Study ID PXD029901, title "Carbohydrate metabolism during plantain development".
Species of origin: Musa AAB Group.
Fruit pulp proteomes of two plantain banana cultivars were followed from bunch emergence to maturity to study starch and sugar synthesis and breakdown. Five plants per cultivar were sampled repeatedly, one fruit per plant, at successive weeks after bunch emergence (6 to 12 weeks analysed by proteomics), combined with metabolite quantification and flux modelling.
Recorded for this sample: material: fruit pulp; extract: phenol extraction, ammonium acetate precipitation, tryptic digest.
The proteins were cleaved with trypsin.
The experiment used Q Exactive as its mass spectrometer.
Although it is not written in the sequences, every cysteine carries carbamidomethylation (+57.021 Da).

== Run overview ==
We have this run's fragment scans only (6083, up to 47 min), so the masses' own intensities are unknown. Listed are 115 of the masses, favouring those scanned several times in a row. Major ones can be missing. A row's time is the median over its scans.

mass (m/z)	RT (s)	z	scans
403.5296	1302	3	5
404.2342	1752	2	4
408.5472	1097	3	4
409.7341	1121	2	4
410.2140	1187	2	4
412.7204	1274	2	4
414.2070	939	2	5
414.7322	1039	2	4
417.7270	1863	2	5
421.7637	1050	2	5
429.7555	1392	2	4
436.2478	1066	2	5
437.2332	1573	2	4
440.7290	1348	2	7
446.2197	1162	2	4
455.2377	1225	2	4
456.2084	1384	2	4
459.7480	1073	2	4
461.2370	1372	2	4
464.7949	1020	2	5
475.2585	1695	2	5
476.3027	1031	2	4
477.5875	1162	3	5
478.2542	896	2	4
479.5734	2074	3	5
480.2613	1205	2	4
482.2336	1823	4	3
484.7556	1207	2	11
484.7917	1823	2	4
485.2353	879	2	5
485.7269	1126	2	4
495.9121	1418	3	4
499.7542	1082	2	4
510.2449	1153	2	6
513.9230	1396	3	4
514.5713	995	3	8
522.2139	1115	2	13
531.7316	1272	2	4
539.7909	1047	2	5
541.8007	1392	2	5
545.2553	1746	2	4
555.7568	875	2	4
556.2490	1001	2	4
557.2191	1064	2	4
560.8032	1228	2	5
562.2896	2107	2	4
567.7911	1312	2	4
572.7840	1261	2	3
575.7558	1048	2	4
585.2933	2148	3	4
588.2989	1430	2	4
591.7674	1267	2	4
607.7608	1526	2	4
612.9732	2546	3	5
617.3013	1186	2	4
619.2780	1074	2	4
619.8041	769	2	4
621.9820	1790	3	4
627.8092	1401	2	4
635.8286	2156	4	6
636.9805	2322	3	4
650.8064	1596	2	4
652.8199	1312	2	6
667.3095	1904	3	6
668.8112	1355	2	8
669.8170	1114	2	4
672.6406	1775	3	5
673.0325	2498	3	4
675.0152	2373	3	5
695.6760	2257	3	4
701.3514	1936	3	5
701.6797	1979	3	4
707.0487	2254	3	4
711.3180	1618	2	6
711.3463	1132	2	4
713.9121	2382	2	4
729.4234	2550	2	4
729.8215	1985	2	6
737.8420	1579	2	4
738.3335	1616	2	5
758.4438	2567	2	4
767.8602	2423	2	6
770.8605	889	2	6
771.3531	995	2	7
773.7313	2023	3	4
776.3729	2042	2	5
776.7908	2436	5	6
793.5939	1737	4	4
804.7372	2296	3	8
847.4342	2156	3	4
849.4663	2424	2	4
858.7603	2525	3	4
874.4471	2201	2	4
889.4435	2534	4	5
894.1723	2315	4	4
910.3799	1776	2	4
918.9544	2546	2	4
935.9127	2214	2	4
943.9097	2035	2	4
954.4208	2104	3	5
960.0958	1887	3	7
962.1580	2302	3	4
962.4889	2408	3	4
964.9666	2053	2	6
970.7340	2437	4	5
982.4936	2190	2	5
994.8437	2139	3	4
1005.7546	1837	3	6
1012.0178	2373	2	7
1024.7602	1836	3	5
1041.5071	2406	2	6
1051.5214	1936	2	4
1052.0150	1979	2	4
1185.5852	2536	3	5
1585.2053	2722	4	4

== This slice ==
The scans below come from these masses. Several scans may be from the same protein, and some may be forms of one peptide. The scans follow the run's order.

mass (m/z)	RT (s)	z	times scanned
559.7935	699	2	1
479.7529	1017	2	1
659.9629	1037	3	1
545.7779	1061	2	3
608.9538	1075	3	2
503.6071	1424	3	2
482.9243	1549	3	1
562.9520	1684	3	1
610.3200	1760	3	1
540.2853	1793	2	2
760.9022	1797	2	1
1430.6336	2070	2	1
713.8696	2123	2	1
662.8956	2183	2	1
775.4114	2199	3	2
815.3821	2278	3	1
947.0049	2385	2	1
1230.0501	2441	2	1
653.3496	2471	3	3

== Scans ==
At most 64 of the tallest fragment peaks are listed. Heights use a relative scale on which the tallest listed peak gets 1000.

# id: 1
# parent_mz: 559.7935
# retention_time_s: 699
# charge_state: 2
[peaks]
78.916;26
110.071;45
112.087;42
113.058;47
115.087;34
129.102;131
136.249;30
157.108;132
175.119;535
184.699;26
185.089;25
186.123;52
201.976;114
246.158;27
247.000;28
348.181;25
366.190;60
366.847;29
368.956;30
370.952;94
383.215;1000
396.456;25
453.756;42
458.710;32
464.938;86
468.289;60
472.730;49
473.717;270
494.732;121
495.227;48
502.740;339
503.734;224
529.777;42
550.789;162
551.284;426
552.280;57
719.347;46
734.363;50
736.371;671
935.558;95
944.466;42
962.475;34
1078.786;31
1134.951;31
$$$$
Peak annotations: y1 +R = 175.12 | y2 +A = 246.16 | y3 +H = 383.22 | y6 +HVD = 734.36 | y8 +VE = 962.48 | b6 = 736.37 | b8 +HA = 944.47 | b8²⁺ = 472.73 | y1-H2O = 157.11 | y3-NH3 = 366.19 | b6-NH3 = 719.35 | prec-H2O²⁺ = 550.79 | prec-NH3²⁺ = 551.28 | imm(H) = 110.07 | imm(R-NH3) = 112.09
ID: RVEHVDHAR
Confidence in the match: firm
Protein: monodehydroascorbate reductase (NADH) (GSMUA_76940.1, A0A804I5K1, Musa acuminata)

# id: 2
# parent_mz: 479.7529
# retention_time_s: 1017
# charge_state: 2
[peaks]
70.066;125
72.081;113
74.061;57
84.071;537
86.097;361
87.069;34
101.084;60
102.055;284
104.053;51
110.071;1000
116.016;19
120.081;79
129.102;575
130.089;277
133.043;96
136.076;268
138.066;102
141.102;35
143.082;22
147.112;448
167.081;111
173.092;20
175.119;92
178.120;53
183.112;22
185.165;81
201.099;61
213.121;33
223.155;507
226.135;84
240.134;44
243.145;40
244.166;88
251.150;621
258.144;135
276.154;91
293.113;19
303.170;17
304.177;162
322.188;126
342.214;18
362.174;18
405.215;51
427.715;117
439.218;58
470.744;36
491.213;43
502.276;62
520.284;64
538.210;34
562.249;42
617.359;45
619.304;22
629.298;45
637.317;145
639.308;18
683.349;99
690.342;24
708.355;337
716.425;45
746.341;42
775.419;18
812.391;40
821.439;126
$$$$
Peak annotations: y1 +K = 147.11 | y2 +E = 276.15 | y3 +Y = 439.22 | y5 +PT = 637.32 | y6 +A = 708.36 | y7 +L = 821.44 | b2 +HL = 251.15 | b3 +A = 322.19 | b5 +PT = 520.28 | b6 +Y = 683.35 | b7 +E = 812.39 | y1-H2O = 129.10 | y2-H2O = 258.14 | y5-H2O = 619.30 | y6-H2O = 690.34 | b3-H2O = 304.18 | b5-H2O = 502.28 | a2 = 223.16 | prec-H2O²⁺ = 470.74 | int(YE) = 293.11 | int(PTYE) = 491.21 | imm(P) = 70.07 | imm(T) = 74.06 | imm(L/I) = 86.10 | imm(E) = 102.06 | imm(H) = 110.07 | imm(Y) = 136.08
ID: HLAPTYEK
Confidence in the match: firm
Protein: protein disulfide-isomerase (MUK42_26810, A0A9E7F1H4, Musa troglodytarum)

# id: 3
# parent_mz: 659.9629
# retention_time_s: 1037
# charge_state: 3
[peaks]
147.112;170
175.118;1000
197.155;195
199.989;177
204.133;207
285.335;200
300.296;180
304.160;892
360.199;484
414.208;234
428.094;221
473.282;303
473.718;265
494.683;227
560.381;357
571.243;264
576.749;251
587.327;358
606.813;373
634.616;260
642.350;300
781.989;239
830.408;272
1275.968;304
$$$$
Peak annotations: y1 +R = 175.12 | y3 +AN = 360.20 | y4 +I = 473.28 | y5 +N = 587.33 | y8 +GDA = 830.41
ID: SDKKADEGDDSGDANIANR
Confidence in the match: good
Protein: Uncharacterized protein (MUK42_17182, A0A9E7HX03, Musa troglodytarum)

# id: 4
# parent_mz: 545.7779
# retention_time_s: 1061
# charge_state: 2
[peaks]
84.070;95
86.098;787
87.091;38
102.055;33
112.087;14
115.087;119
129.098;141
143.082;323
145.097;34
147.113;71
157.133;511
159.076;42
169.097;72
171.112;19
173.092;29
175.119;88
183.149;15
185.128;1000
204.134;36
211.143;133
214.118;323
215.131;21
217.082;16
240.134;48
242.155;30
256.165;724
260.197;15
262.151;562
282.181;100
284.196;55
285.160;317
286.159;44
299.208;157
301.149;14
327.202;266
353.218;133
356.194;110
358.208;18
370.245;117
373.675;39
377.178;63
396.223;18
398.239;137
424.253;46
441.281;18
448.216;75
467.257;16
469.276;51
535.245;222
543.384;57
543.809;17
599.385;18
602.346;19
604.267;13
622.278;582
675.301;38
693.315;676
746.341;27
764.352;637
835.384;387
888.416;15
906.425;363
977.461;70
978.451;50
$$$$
Peak annotations: y1 +R = 175.12 | y2 +S = 262.15 | y3 +D = 377.18 | y4 +A = 448.22 | y5 +S = 535.25 | y6 +S = 622.28 | y7 +A = 693.32 | y8 +A = 764.35 | y9 +A = 835.38 | y10 +A = 906.43 | y11 +A = 977.46 | b2 +LA = 185.13 | b3 +A = 256.17 | b4 +A = 327.20 | b5 +A = 398.24 | b6 +A = 469.28 | y6-H2O = 604.27 | y7-H2O = 675.30 | y8-H2O = 746.34 | y8-H2O²⁺ = 373.68 | y10-H2O = 888.42 | a2 = 157.13 | a4 = 299.21 | a5 = 370.25 | a6 = 441.28 | int(AA-CO) = 115.09 | int(AA) = 143.08 | int(AS) = 159.08 | int(AAA) = 214.12 | int(AAAS) = 301.15 | imm(L/I) = 86.10 | imm(R-NH3) = 112.09
ID: LAAAAASSADSR
Confidence in the match: firm
Protein: (wild Malaysian banana) hypothetical protein (GSMUA_176570.1, A0A804JM44, Musa acuminata)

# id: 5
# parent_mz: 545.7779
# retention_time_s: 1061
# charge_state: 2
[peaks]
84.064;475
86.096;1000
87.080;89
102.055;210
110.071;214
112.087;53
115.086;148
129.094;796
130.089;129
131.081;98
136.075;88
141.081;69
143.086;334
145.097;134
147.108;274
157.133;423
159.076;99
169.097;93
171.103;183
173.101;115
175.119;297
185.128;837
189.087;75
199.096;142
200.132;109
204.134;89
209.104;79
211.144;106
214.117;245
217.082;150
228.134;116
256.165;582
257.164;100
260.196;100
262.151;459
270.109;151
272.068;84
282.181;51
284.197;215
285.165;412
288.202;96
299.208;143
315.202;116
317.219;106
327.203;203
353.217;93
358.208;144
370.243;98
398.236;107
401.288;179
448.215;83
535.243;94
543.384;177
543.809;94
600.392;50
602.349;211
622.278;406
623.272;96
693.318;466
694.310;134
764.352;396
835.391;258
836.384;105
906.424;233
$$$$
Same precursor as scan 4 and at about the same time. The peaks in common include that scan's y2, y4, y5, y6, y7, y8, y9 and y10.
Peak annotations: y1 +R = 175.12 | y2 +S = 262.15 | y4 +AD = 448.22 | y5 +S = 535.24 | y6 +S = 622.28 | y7 +A = 693.32 | y8 +A = 764.35 | y9 +A = 835.39 | y10 +A = 906.42 | b2 +LA = 185.13 | b3 +A = 256.17 | b4 +A = 327.20 | b5 +A = 398.24 | a2 = 157.13 | a4 = 299.21 | a5 = 370.24 | int(AS-CO) = 131.08 | int(AS) = 159.08 | int(AAA) = 214.12 | imm(L/I) = 86.10 | imm(R-NH3) = 112.09
ID: LAAAAASSADSR
Confidence in the match: firm
Protein: (wild Malaysian banana) hypothetical protein (GSMUA_176570.1, A0A804JM44, Musa acuminata)

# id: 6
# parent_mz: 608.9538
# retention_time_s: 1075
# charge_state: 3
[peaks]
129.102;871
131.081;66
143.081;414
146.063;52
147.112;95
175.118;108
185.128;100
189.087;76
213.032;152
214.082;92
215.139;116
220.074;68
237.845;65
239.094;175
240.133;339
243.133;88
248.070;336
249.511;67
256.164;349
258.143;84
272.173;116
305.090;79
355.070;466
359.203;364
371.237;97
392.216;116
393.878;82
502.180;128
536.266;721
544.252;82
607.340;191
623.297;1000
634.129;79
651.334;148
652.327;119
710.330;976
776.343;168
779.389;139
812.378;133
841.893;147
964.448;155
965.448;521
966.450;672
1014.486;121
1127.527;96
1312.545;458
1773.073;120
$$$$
Peak annotations: y1 +K = 147.11 | y4 +TSG = 392.22 | y6 +GS = 536.27 | y7 +S = 623.30 | y8 +S = 710.33 | y14 = 1312.55 | y17²⁺ +LEK = 841.89 | b2 +AA = 143.08 | b3 +L = 256.16 | y1-H2O = 129.10 | y16-H2O²⁺ = 776.34 | int(AL) = 185.13 | int(TS) = 189.09 | int(LE-CO) = 215.14 | int(EK-H2O) = 240.13 | int(LE) = 243.13 | int(EK) = 258.14
ID: AALEKPSSDDTSSGSTSGK
Confidence in the match: firm
Protein: 26S proteasome non-ATPase regulatory subunit 1 homolog (GSMUA_285150.1, A0A804HP16, Musa acuminata)

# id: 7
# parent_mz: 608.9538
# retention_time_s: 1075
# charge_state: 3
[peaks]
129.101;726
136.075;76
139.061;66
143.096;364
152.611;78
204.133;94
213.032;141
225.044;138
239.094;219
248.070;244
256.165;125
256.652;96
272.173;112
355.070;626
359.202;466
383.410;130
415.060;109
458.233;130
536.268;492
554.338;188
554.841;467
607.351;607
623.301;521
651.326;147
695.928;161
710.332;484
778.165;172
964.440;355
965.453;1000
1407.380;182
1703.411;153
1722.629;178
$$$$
Same precursor as scan 6 and at about the same time. Recurring here: that scan's b3, y6, y7 and y8.
Peak annotations: y2 +GK = 204.13 | y6 = 536.27 | y7 +S = 623.30 | y8 +S = 710.33 | b3 +AAL = 256.17 | y1-H2O = 129.10
ID: AALEKPSSDDTSSGSTSGK
Confidence in the match: good
Protein: 26S proteasome non-ATPase regulatory subunit 1 homolog (GSMUA_285150.1, A0A804HP16, Musa acuminata)

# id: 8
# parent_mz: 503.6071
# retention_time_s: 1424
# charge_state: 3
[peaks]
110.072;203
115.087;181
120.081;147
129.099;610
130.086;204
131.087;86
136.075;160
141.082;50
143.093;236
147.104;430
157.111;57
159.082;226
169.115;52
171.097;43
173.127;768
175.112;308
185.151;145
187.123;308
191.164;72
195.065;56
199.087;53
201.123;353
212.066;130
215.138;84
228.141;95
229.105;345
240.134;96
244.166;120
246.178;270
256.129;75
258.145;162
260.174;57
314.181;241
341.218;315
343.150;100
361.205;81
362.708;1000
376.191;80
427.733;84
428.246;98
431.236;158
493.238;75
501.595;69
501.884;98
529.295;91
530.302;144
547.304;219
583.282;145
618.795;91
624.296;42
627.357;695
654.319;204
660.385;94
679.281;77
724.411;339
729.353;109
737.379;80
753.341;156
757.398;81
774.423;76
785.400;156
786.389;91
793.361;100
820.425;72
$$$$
Peak annotations: y3 +QQR = 431.24 | y4 +V = 530.30 | y5 +P = 627.36 | y5²⁺ = 314.18 | y6 +P = 724.41 | y6²⁺ = 362.71 | b7 = 785.40 | a2 = 201.12
ID: VEEKEGIPPVQQR
Confidence in the match: good
Protein: a variant or close relative of (wild Malaysian banana) hypothetical protein (GSMUA_91130.1, A0A8D6ZNB4, Musa acuminata)

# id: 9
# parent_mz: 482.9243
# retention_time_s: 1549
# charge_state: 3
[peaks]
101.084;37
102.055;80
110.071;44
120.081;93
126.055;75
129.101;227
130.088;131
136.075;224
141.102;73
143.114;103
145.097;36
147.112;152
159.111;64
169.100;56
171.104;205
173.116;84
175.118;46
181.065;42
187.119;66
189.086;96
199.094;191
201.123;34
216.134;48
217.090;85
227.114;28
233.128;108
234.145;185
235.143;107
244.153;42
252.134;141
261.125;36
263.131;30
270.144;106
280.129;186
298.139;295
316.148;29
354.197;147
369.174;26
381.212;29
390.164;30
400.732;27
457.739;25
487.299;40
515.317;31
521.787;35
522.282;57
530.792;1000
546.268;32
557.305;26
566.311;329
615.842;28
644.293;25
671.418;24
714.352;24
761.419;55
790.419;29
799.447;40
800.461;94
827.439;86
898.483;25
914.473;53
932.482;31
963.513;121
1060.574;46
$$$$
Peak annotations: y1 +K = 147.11 | y2 +S = 234.15 | y5 +PAL = 515.32 | y6 +R = 671.42 | y7 +E = 800.46 | y7²⁺ = 400.73 | y8 +Y = 963.51 | y9 +P = 1060.57 | y9²⁺ = 530.79 | y10²⁺ +A = 566.31 | y11²⁺ +V = 615.84 | b3 +ESV = 316.15 | y1-H2O = 129.10 | y1-NH3 = 130.09 | y2-H2O = 216.13 | y4-NH3²⁺ = 201.12 | y9-H2O²⁺ = 521.79 | y9-NH3²⁺ = 522.28 | y10-H2O²⁺ = 557.31 | b3-H2O = 298.14 | b4-H2O = 369.17 | a1 = 102.06 | a2 = 189.09 | int(PYE) = 390.16 | int(PYER) = 546.27 | int(PYERPA) = 714.35 | imm(Y) = 136.08
ID: ESVAPYERPALSK
Confidence in the match: firm
Protein: monodehydroascorbate reductase (NADH) (GSMUA_76940.1, A0A804I5K1, Musa acuminata)

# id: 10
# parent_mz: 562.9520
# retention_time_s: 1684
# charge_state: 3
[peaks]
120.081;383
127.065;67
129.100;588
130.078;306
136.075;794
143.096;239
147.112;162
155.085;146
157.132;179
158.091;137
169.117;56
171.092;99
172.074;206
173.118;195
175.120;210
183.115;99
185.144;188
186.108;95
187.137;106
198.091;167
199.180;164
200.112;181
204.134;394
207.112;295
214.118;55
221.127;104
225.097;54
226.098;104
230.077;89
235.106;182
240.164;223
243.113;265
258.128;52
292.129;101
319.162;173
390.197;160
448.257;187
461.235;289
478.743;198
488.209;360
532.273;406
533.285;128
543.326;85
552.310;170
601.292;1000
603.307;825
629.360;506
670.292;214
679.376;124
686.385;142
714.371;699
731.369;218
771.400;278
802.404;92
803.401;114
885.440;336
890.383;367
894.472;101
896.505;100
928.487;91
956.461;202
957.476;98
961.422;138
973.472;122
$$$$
Peak annotations: y1 +K = 147.11 | y2 +G = 204.13 | y3 +D = 319.16 | y4 +A = 390.20 | y5 +A = 461.24 | y6 +A = 532.27 | y7 +A = 603.31 | y8 +Q = 731.37 | y9 +A = 802.40 | y11 +GN = 973.47 | b4 = 488.21 | b5 +L = 601.29 | b6 +I = 714.37 | b7 +G = 771.40 | b8 +N = 885.44 | b9²⁺ +A = 478.74 | y6-NH3²⁺ = 258.13 | a6 = 686.39 | int(AAA) = 214.12
ID: RTDDLIGNAQAAAADGK
Confidence in the match: firm
Protein: Uncharacterized protein (MUK42_17182, A0A9E7HX03, Musa troglodytarum)

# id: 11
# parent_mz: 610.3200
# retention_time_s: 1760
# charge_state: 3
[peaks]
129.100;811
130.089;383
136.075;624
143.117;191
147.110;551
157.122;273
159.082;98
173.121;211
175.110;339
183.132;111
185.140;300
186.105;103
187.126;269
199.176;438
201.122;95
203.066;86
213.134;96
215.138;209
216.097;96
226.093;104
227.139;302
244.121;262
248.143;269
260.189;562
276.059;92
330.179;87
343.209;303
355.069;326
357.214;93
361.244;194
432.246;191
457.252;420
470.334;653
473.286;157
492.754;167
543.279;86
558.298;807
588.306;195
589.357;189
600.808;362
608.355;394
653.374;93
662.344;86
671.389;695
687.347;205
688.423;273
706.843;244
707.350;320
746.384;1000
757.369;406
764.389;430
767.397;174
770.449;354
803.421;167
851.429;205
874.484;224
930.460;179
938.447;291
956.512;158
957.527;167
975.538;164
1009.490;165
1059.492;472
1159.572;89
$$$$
Peak annotations: y3 +PAR = 343.21 | y4 +N = 457.25 | y5 +T = 558.30 | y6 +L = 671.39 | y7 +V = 770.45 | b3 +KVE = 357.21 | b7 = 767.40 | b8 +Y = 930.46 | b9 +E = 1059.49 | y6-H2O = 653.37 | b6-H2O = 662.34 | imm(Y) = 136.08
ID: KVEPEPSYEVLTNPAR
Confidence in the match: firm
Protein: 26S proteasome non-ATPase regulatory subunit 1 homolog (GSMUA_285150.1, A0A804HP16, Musa acuminata)

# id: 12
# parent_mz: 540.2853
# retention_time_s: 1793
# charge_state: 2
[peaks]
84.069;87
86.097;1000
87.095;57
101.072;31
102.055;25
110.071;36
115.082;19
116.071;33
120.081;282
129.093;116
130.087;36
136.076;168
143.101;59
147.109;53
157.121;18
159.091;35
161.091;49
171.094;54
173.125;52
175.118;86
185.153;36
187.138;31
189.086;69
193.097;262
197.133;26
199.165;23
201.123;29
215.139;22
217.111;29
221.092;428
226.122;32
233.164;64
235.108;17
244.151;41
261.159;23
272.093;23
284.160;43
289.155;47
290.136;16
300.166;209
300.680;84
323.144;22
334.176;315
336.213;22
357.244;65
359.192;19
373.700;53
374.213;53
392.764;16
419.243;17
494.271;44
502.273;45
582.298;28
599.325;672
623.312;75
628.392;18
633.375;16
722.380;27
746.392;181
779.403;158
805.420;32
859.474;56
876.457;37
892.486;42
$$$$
Peak annotations: y1 +R = 175.12 | y4 +GAA = 374.21 | y5 +Q = 502.27 | y6 +P = 599.33 | y6²⁺ = 300.17 | y7 +F = 746.39 | y7²⁺ = 373.70 | y8 +L = 859.47 | b2 +GY = 221.09 | b3 +L = 334.18 | y6-NH3 = 582.30 | a2 = 193.10 | int(LF-CO) = 233.16 | int(LF) = 261.16 | imm(L/I) = 86.10 | imm(Q) = 101.07 | imm(F) = 120.08 | imm(Y) = 136.08
ID: GYLFPQGAAR
Confidence in the match: firm
Protein: monodehydroascorbate reductase (NADH) (GSMUA_76940.1, A0A804I5K1, Musa acuminata)

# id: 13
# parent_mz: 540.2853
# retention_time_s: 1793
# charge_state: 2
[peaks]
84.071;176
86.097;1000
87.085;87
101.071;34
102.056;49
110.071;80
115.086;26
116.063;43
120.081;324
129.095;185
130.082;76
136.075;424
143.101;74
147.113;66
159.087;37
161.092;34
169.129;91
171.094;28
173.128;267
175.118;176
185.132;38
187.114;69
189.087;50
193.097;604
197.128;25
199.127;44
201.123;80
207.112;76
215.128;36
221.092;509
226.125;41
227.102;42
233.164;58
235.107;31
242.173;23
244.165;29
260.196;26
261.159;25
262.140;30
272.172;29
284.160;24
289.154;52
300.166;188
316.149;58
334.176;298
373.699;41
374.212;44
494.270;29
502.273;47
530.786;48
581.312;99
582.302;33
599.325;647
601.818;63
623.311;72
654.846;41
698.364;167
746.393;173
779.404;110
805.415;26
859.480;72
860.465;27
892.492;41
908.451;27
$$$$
Same precursor as scan 12 and at about the same time. Recurring here: that scan's y1, y4, y5, y6, y6²⁺, y7, y7²⁺ and y8.
Peak annotations: y1 +R = 175.12 | y4 +GAA = 374.21 | y5 +Q = 502.27 | y6 +P = 599.33 | y6²⁺ = 300.17 | y7 +F = 746.39 | y7²⁺ = 373.70 | y8 +L = 859.48 | b2 +GY = 221.09 | b3 +L = 334.18 | y6-NH3 = 582.30 | a2 = 193.10 | int(LF-CO) = 233.16 | int(LF) = 261.16 | imm(L/I) = 86.10 | imm(Q) = 101.07 | imm(F) = 120.08 | imm(Y) = 136.08
ID: GYLFPQGAAR
Confidence in the match: firm
Protein: monodehydroascorbate reductase (NADH) (GSMUA_76940.1, A0A804I5K1, Musa acuminata)

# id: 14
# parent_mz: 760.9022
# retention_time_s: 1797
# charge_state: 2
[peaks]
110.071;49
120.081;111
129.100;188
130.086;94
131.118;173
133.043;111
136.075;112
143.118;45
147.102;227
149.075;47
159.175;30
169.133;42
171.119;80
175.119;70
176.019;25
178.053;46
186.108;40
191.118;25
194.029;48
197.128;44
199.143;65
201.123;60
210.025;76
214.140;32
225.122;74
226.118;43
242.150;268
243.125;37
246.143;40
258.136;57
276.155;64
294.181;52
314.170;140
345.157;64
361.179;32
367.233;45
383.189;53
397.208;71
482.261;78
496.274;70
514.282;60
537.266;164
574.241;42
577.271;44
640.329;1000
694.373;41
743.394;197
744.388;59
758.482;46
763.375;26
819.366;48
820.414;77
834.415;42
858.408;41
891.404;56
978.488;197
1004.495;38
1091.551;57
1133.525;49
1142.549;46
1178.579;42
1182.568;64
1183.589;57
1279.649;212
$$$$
Peak annotations: y2 +EK = 276.16 | y6 = 743.39 | y11 = 1279.65 | y11²⁺ = 640.33 | b2 +LQ = 242.15 | b9 = 1004.50 | y1-NH3 = 130.09 | b2-NH3 = 225.12 | int(PPV) = 294.18 | int(PPVQD) = 537.27
ID: LQPPVQDPEQLEK
Confidence in the match: good
Protein: monodehydroascorbate reductase (NADH) (GSMUA_76940.1, A0A804I5K1, Musa acuminata)

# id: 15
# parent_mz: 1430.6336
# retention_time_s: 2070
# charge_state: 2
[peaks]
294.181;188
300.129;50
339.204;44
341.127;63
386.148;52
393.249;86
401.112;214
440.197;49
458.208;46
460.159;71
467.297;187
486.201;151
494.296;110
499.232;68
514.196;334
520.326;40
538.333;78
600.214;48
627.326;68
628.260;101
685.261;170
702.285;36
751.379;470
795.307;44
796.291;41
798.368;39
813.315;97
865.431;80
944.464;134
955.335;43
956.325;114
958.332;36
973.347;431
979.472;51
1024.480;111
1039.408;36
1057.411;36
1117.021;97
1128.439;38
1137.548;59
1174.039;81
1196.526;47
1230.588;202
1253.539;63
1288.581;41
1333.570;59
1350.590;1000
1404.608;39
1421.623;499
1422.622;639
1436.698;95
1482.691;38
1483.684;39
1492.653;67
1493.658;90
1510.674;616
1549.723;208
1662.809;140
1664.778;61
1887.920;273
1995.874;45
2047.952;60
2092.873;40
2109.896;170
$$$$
Peak annotations: no assignments
ID: unassigned

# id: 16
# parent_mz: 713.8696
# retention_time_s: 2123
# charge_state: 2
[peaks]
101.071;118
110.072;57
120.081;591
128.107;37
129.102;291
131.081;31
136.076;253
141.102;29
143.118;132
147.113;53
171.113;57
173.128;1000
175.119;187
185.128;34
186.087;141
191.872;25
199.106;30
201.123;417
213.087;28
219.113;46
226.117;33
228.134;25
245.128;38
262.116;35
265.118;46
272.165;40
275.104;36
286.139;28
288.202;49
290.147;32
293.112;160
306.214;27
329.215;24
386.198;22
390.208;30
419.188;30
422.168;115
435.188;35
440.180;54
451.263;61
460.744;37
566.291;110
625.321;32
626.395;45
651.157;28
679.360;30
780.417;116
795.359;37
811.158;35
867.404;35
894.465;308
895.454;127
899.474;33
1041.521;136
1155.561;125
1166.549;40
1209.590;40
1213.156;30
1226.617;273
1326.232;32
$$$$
Peak annotations: y1 +R = 175.12 | y2 +L = 288.20 | y3 +Y = 451.26 | y4 +D = 566.29 | y6 +TL = 780.42 | y7 +N = 894.47 | y8 +F = 1041.52 | y9 +N = 1155.56 | y10 +A = 1226.62 | b2 +TV = 201.12 | b3 +A = 272.17 | b4 +N = 386.20 | y10-NH3 = 1209.59 | a2 = 173.13 | int(VA-CO) = 143.12 | int(VA) = 171.11 | int(AN) = 186.09 | int(NF) = 262.12 | imm(F) = 120.08 | imm(Y) = 136.08
ID: TVANFNTLDYLR
Confidence in the match: firm
Protein: (wild Malaysian banana) hypothetical protein (GSMUA_210200.1, A0A804I9F7, Musa acuminata)

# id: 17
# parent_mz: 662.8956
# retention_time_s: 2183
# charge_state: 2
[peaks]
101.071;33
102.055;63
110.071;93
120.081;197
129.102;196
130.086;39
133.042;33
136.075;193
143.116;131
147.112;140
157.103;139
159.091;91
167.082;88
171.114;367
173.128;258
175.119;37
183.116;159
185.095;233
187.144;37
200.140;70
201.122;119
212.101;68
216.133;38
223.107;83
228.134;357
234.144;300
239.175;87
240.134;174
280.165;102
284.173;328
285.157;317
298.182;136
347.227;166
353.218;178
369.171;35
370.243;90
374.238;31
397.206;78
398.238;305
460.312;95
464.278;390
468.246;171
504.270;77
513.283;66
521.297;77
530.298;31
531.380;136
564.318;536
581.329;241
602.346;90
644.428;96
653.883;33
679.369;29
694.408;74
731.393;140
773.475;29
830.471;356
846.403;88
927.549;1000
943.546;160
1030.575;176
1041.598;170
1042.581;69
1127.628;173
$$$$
Peak annotations: y1 +K = 147.11 | y2 +S = 234.14 | y3 +I = 347.23 | y4 +I = 460.31 | y6 +LA = 644.43 | y7 +E = 773.48 | y9 +PG = 927.55 | y9²⁺ = 464.28 | y10 +N = 1041.60 | y10²⁺ = 521.30 | b2 +LG = 171.11 | b4 +LN = 398.24 | y1-H2O = 129.10 | y1-NH3 = 130.09 | y2-H2O = 216.13 | a2 = 143.12 | a4 = 370.24 | prec-H2O²⁺ = 653.88 | int(GLN) = 285.16 | int(PGEL) = 397.21 | int(PGELA) = 468.25 | int(PGELAI) = 581.33 | imm(E) = 102.06
ID: LGLNPGELAIISK
Confidence in the match: firm
Protein: monodehydroascorbate reductase (NADH) (GSMUA_76940.1, A0A804I5K1, Musa acuminata)

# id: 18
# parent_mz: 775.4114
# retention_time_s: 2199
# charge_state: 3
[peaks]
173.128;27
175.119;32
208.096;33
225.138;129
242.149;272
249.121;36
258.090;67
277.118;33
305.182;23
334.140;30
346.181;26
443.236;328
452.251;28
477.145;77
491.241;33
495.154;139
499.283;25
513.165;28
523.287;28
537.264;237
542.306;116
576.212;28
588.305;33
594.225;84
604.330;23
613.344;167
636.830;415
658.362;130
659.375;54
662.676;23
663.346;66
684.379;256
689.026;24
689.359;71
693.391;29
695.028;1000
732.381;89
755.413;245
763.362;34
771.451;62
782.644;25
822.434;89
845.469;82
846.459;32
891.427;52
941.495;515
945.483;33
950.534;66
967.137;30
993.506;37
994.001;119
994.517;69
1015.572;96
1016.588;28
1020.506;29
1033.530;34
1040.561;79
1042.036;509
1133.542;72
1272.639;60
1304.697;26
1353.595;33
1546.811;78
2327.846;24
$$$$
Compared with scan 14, this peptide measures about 803.42 Da heavier. Recurring here: that scan's b2. Moved by the same mass, divided by the ion's charge: that scan's y6 to 1546.81 (y14 here), y11²⁺ to 1042.04 (y19²⁺ here).
Peak annotations: y3 +ASK = 305.18 | y4 +F = 452.25 | y5 +A = 523.29 | y7 +GL = 693.39 | y8 +E = 822.43 | y9 +K = 950.53 | y14 = 1546.81 | y18²⁺ = 993.51 | y18³⁺ = 662.68 | y19²⁺ +P = 1042.04 | y19³⁺ = 695.03 | b2 +LQ = 242.15 | y19-NH3²⁺ = 1033.53
ID: LQPPVQDPEQLEKEGLAFASK
Confidence in the match: good
Protein: monodehydroascorbate reductase (NADH) (GSMUA_76940.1, A0A804I5K1, Musa acuminata)

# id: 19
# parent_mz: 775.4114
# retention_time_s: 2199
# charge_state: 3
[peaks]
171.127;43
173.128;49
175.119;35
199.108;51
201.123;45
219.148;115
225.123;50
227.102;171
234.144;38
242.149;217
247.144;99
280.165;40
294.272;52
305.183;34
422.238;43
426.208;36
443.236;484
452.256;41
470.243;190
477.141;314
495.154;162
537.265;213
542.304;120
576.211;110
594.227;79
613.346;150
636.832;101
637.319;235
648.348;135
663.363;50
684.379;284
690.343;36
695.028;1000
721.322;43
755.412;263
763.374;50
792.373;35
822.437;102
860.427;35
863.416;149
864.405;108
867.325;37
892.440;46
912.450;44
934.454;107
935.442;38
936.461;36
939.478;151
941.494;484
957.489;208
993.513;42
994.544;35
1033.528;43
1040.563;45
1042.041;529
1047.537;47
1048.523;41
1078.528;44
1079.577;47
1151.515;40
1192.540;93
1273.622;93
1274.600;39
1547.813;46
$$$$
Same precursor as scan 18 and at about the same time. The peaks in common include that scan's b2, y3, y4, y8, y18²⁺, y19²⁺ and y19³⁺.
Peak annotations: y2 +SK = 234.14 | y3 +A = 305.18 | y4 +F = 452.26 | y8 = 822.44 | y10 +EK = 1079.58 | y18²⁺ = 993.51 | y19²⁺ +P = 1042.04 | y19³⁺ = 695.03 | b2 +LQ = 242.15 | y19-NH3²⁺ = 1033.53 | b2-NH3 = 225.12
ID: LQPPVQDPEQLEKEGLAFASK
Confidence in the match: good
Protein: monodehydroascorbate reductase (NADH) (GSMUA_76940.1, A0A804I5K1, Musa acuminata)

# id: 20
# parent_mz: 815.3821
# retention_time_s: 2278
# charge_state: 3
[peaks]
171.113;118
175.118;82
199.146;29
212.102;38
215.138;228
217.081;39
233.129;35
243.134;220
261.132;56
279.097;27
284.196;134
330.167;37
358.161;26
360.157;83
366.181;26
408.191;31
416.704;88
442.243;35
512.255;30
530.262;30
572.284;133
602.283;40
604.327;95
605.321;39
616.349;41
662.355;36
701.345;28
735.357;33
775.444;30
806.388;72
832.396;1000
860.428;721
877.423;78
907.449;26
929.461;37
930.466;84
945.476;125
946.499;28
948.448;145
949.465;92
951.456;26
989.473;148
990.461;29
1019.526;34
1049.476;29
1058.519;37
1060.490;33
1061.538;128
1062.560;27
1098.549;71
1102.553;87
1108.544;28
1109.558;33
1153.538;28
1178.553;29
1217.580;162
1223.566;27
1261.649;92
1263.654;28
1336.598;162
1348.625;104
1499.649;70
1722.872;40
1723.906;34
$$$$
Peak annotations: y1 +R = 175.12 | y4 +FYS = 572.28 | y5 +Y = 735.36 | y6 +P = 832.40 | y6²⁺ = 416.70 | y7 +L = 945.48 | y8 +Y = 1108.54 | y9 +D = 1223.57 | b6 = 602.28 | b7 +V = 701.35 | b9 +ID = 929.46 | b10 +E = 1058.52 | b12 +YD = 1336.60 | b13 +Y = 1499.65 | y3-NH3 = 408.19 | y19-NH3²⁺ = 1178.55 | int(IDE) = 358.16
ID: ASEEGKVIDEYDYLPYFYSR
Confidence in the match: firm
Protein: a variant or close relative of monodehydroascorbate reductase (NADH) (GSMUA_76940.1, A0A804I5K1, Musa acuminata)

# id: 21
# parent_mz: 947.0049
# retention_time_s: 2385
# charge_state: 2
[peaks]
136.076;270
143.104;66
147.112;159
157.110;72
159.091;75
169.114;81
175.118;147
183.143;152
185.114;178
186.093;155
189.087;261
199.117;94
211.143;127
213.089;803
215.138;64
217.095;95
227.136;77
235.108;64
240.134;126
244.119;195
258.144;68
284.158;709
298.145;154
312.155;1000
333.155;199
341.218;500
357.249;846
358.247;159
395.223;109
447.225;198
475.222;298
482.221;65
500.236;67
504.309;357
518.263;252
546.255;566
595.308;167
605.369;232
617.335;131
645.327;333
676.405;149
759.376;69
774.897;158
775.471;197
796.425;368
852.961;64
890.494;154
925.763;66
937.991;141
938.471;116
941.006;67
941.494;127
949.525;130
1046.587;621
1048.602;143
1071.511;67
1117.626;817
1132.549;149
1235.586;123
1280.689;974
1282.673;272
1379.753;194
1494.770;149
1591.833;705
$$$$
Peak annotations: y1 +K = 147.11 | y3 +PL = 357.25 | y5 +TF = 605.37 | y6 +A = 676.41 | y7 +V = 775.47 | y8 +D = 890.49 | y10 +VG = 1046.59 | y11 +A = 1117.63 | y12 +Y = 1280.69 | y13 +V = 1379.75 | y14 +D = 1494.77 | y15 +P = 1591.83 | y15²⁺ = 796.43 | y16²⁺ +I = 852.96 | b2 +TS = 189.09 | b3-H2O = 284.16 | b6-H2O = 595.31 | prec-H2O²⁺ = 937.99 | int(IP) = 211.14 | int(YA) = 235.11 | int(PDV) = 312.16 | int(PDVY) = 475.22 | int(PDVYA) = 546.26 | int(PDVYAV) = 645.33 | imm(Y) = 136.08
ID: TSIPDVYAVGDVATFPLK
Confidence in the match: firm
Protein: monodehydroascorbate reductase (NADH) (GSMUA_76940.1, A0A804I5K1, Musa acuminata)

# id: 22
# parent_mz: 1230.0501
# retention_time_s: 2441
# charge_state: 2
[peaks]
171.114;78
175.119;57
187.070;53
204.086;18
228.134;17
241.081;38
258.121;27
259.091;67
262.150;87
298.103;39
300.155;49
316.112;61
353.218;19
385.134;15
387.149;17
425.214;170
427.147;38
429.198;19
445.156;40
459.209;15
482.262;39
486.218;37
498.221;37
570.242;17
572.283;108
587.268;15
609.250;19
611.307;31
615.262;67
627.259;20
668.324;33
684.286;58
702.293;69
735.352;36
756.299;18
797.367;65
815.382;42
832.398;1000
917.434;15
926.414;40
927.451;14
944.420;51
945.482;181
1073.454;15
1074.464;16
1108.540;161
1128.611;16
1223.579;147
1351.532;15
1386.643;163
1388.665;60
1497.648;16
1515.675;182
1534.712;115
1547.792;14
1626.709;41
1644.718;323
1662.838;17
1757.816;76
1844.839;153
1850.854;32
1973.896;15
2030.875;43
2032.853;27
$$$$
Peak annotations: y1 +R = 175.12 | y2 +S = 262.15 | y3 +Y = 425.21 | y4 +F = 572.28 | y5 +Y = 735.35 | y6 +P = 832.40 | y7 +L = 945.48 | y8 +Y = 1108.54 | y9 +D = 1223.58 | y10 +Y = 1386.64 | y11 +E = 1515.68 | y12 +E = 1644.72 | y13 +I = 1757.82 | y14 +S = 1844.84 | y15 +E = 1973.90 | y16 +G = 2030.88 | b2 +AV = 171.11 | b3 +E = 300.16 | b4 +E = 429.20 | b5 +G = 486.22 | b6 +E = 615.26 | b7 +S = 702.29 | b8 +I = 815.38 | b9 +E = 944.42 | b10 +E = 1073.45 | y11-H2O = 1497.65 | y12-H2O = 1626.71 | b7-H2O = 684.29 | b8-H2O = 797.37 | b9-H2O = 926.41 | a6 = 587.27 | int(EG) = 187.07 | int(EE-H2O) = 241.08 | int(EE) = 259.09 | int(EEG-H2O) = 298.10 | int(EEG) = 316.11 | int(EEGE) = 445.16 | int(ESIE) = 459.21 | b10 13C = 1074.46
ID: AVEEGESIEEYDYLPYFYSR
Confidence in the match: firm
Protein: monodehydroascorbate reductase (NADH) (GSMUA_76940.1, A0A804I5K1, Musa acuminata)

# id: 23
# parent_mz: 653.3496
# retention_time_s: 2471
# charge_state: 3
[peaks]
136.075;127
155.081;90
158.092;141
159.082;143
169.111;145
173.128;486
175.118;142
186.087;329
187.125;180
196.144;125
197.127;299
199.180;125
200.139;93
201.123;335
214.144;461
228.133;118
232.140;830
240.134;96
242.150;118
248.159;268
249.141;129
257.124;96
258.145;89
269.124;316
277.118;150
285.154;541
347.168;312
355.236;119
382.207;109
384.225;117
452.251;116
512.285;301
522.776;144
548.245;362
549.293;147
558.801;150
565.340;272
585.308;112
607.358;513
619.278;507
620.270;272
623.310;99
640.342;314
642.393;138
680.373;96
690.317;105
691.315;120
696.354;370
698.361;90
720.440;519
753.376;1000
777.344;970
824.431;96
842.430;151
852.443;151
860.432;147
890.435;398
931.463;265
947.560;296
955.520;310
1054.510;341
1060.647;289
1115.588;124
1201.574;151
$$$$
Peak annotations: no assignments
ID: unknown

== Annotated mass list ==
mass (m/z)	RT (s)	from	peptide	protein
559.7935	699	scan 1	RVEHVDHAR	monodehydroascorbate reductase (NADH) (A0A804I5K1)
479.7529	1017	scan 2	HLAPTYEK	protein disulfide-isomerase (A0A9E7F1H4)
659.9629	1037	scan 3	SDKKADEGDDSGDANIANR	Uncharacterized protein (A0A9E7HX03)
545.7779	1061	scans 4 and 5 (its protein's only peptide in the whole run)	LAAAAASSADSR	(wild Malaysian banana) hypothetical protein (A0A804JM44) (rests on one peptide)
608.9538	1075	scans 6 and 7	AALEKPSSDDTSSGSTSGK	26S proteasome non-ATPase regulatory subunit 1 homolog (A0A804HP16)
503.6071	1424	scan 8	VEEKEGIPPVQQR	a variant or close relative of (wild Malaysian banana) hypothetical protein (A0A8D6ZNB4)
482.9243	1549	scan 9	ESVAPYERPALSK	monodehydroascorbate reductase (NADH) (A0A804I5K1)
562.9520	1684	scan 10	RTDDLIGNAQAAAADGK	Uncharacterized protein (A0A9E7HX03)
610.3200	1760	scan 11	KVEPEPSYEVLTNPAR	26S proteasome non-ATPase regulatory subunit 1 homolog (A0A804HP16)
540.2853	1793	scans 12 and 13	GYLFPQGAAR	monodehydroascorbate reductase (NADH) (A0A804I5K1)
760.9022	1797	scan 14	LQPPVQDPEQLEK	monodehydroascorbate reductase (NADH) (A0A804I5K1)
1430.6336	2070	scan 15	unknown	-
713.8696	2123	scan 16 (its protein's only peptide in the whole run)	TVANFNTLDYLR	(wild Malaysian banana) hypothetical protein (A0A804I9F7) (rests on one peptide)
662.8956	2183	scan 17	LGLNPGELAIISK	monodehydroascorbate reductase (NADH) (A0A804I5K1)
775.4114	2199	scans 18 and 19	LQPPVQDPEQLEKEGLAFASK	monodehydroascorbate reductase (NADH) (A0A804I5K1)
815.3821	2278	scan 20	ASEEGKVIDEYDYLPYFYSR	a variant or close relative of monodehydroascorbate reductase (NADH) (A0A804I5K1)
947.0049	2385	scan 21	TSIPDVYAVGDVATFPLK	monodehydroascorbate reductase (NADH) (A0A804I5K1)
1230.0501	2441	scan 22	AVEEGESIEEYDYLPYFYSR	monodehydroascorbate reductase (NADH) (A0A804I5K1)
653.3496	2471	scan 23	unknown	-

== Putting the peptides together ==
- Scans 1, 9, 12, 13, 14, 17, 18, 19, 20, 21 and 22: 9 peptides of monodehydroascorbate reductase (NADH) (GSMUA_76940.1, A0A804I5K1, Musa acuminata) or of its close relatives.
- Scans 3 and 10: 2 peptides of Uncharacterized protein (MUK42_17182, A0A9E7HX03, Musa troglodytarum). These scans cover residues 72-88 and 144-162 of its 340 residues.
- Scans 6, 7 and 11: 2 peptides of 26S proteasome non-ATPase regulatory subunit 1 homolog (GSMUA_285150.1, A0A804HP16, Musa acuminata). These scans cover residues 869-887 and 908-923 of its 1011 residues.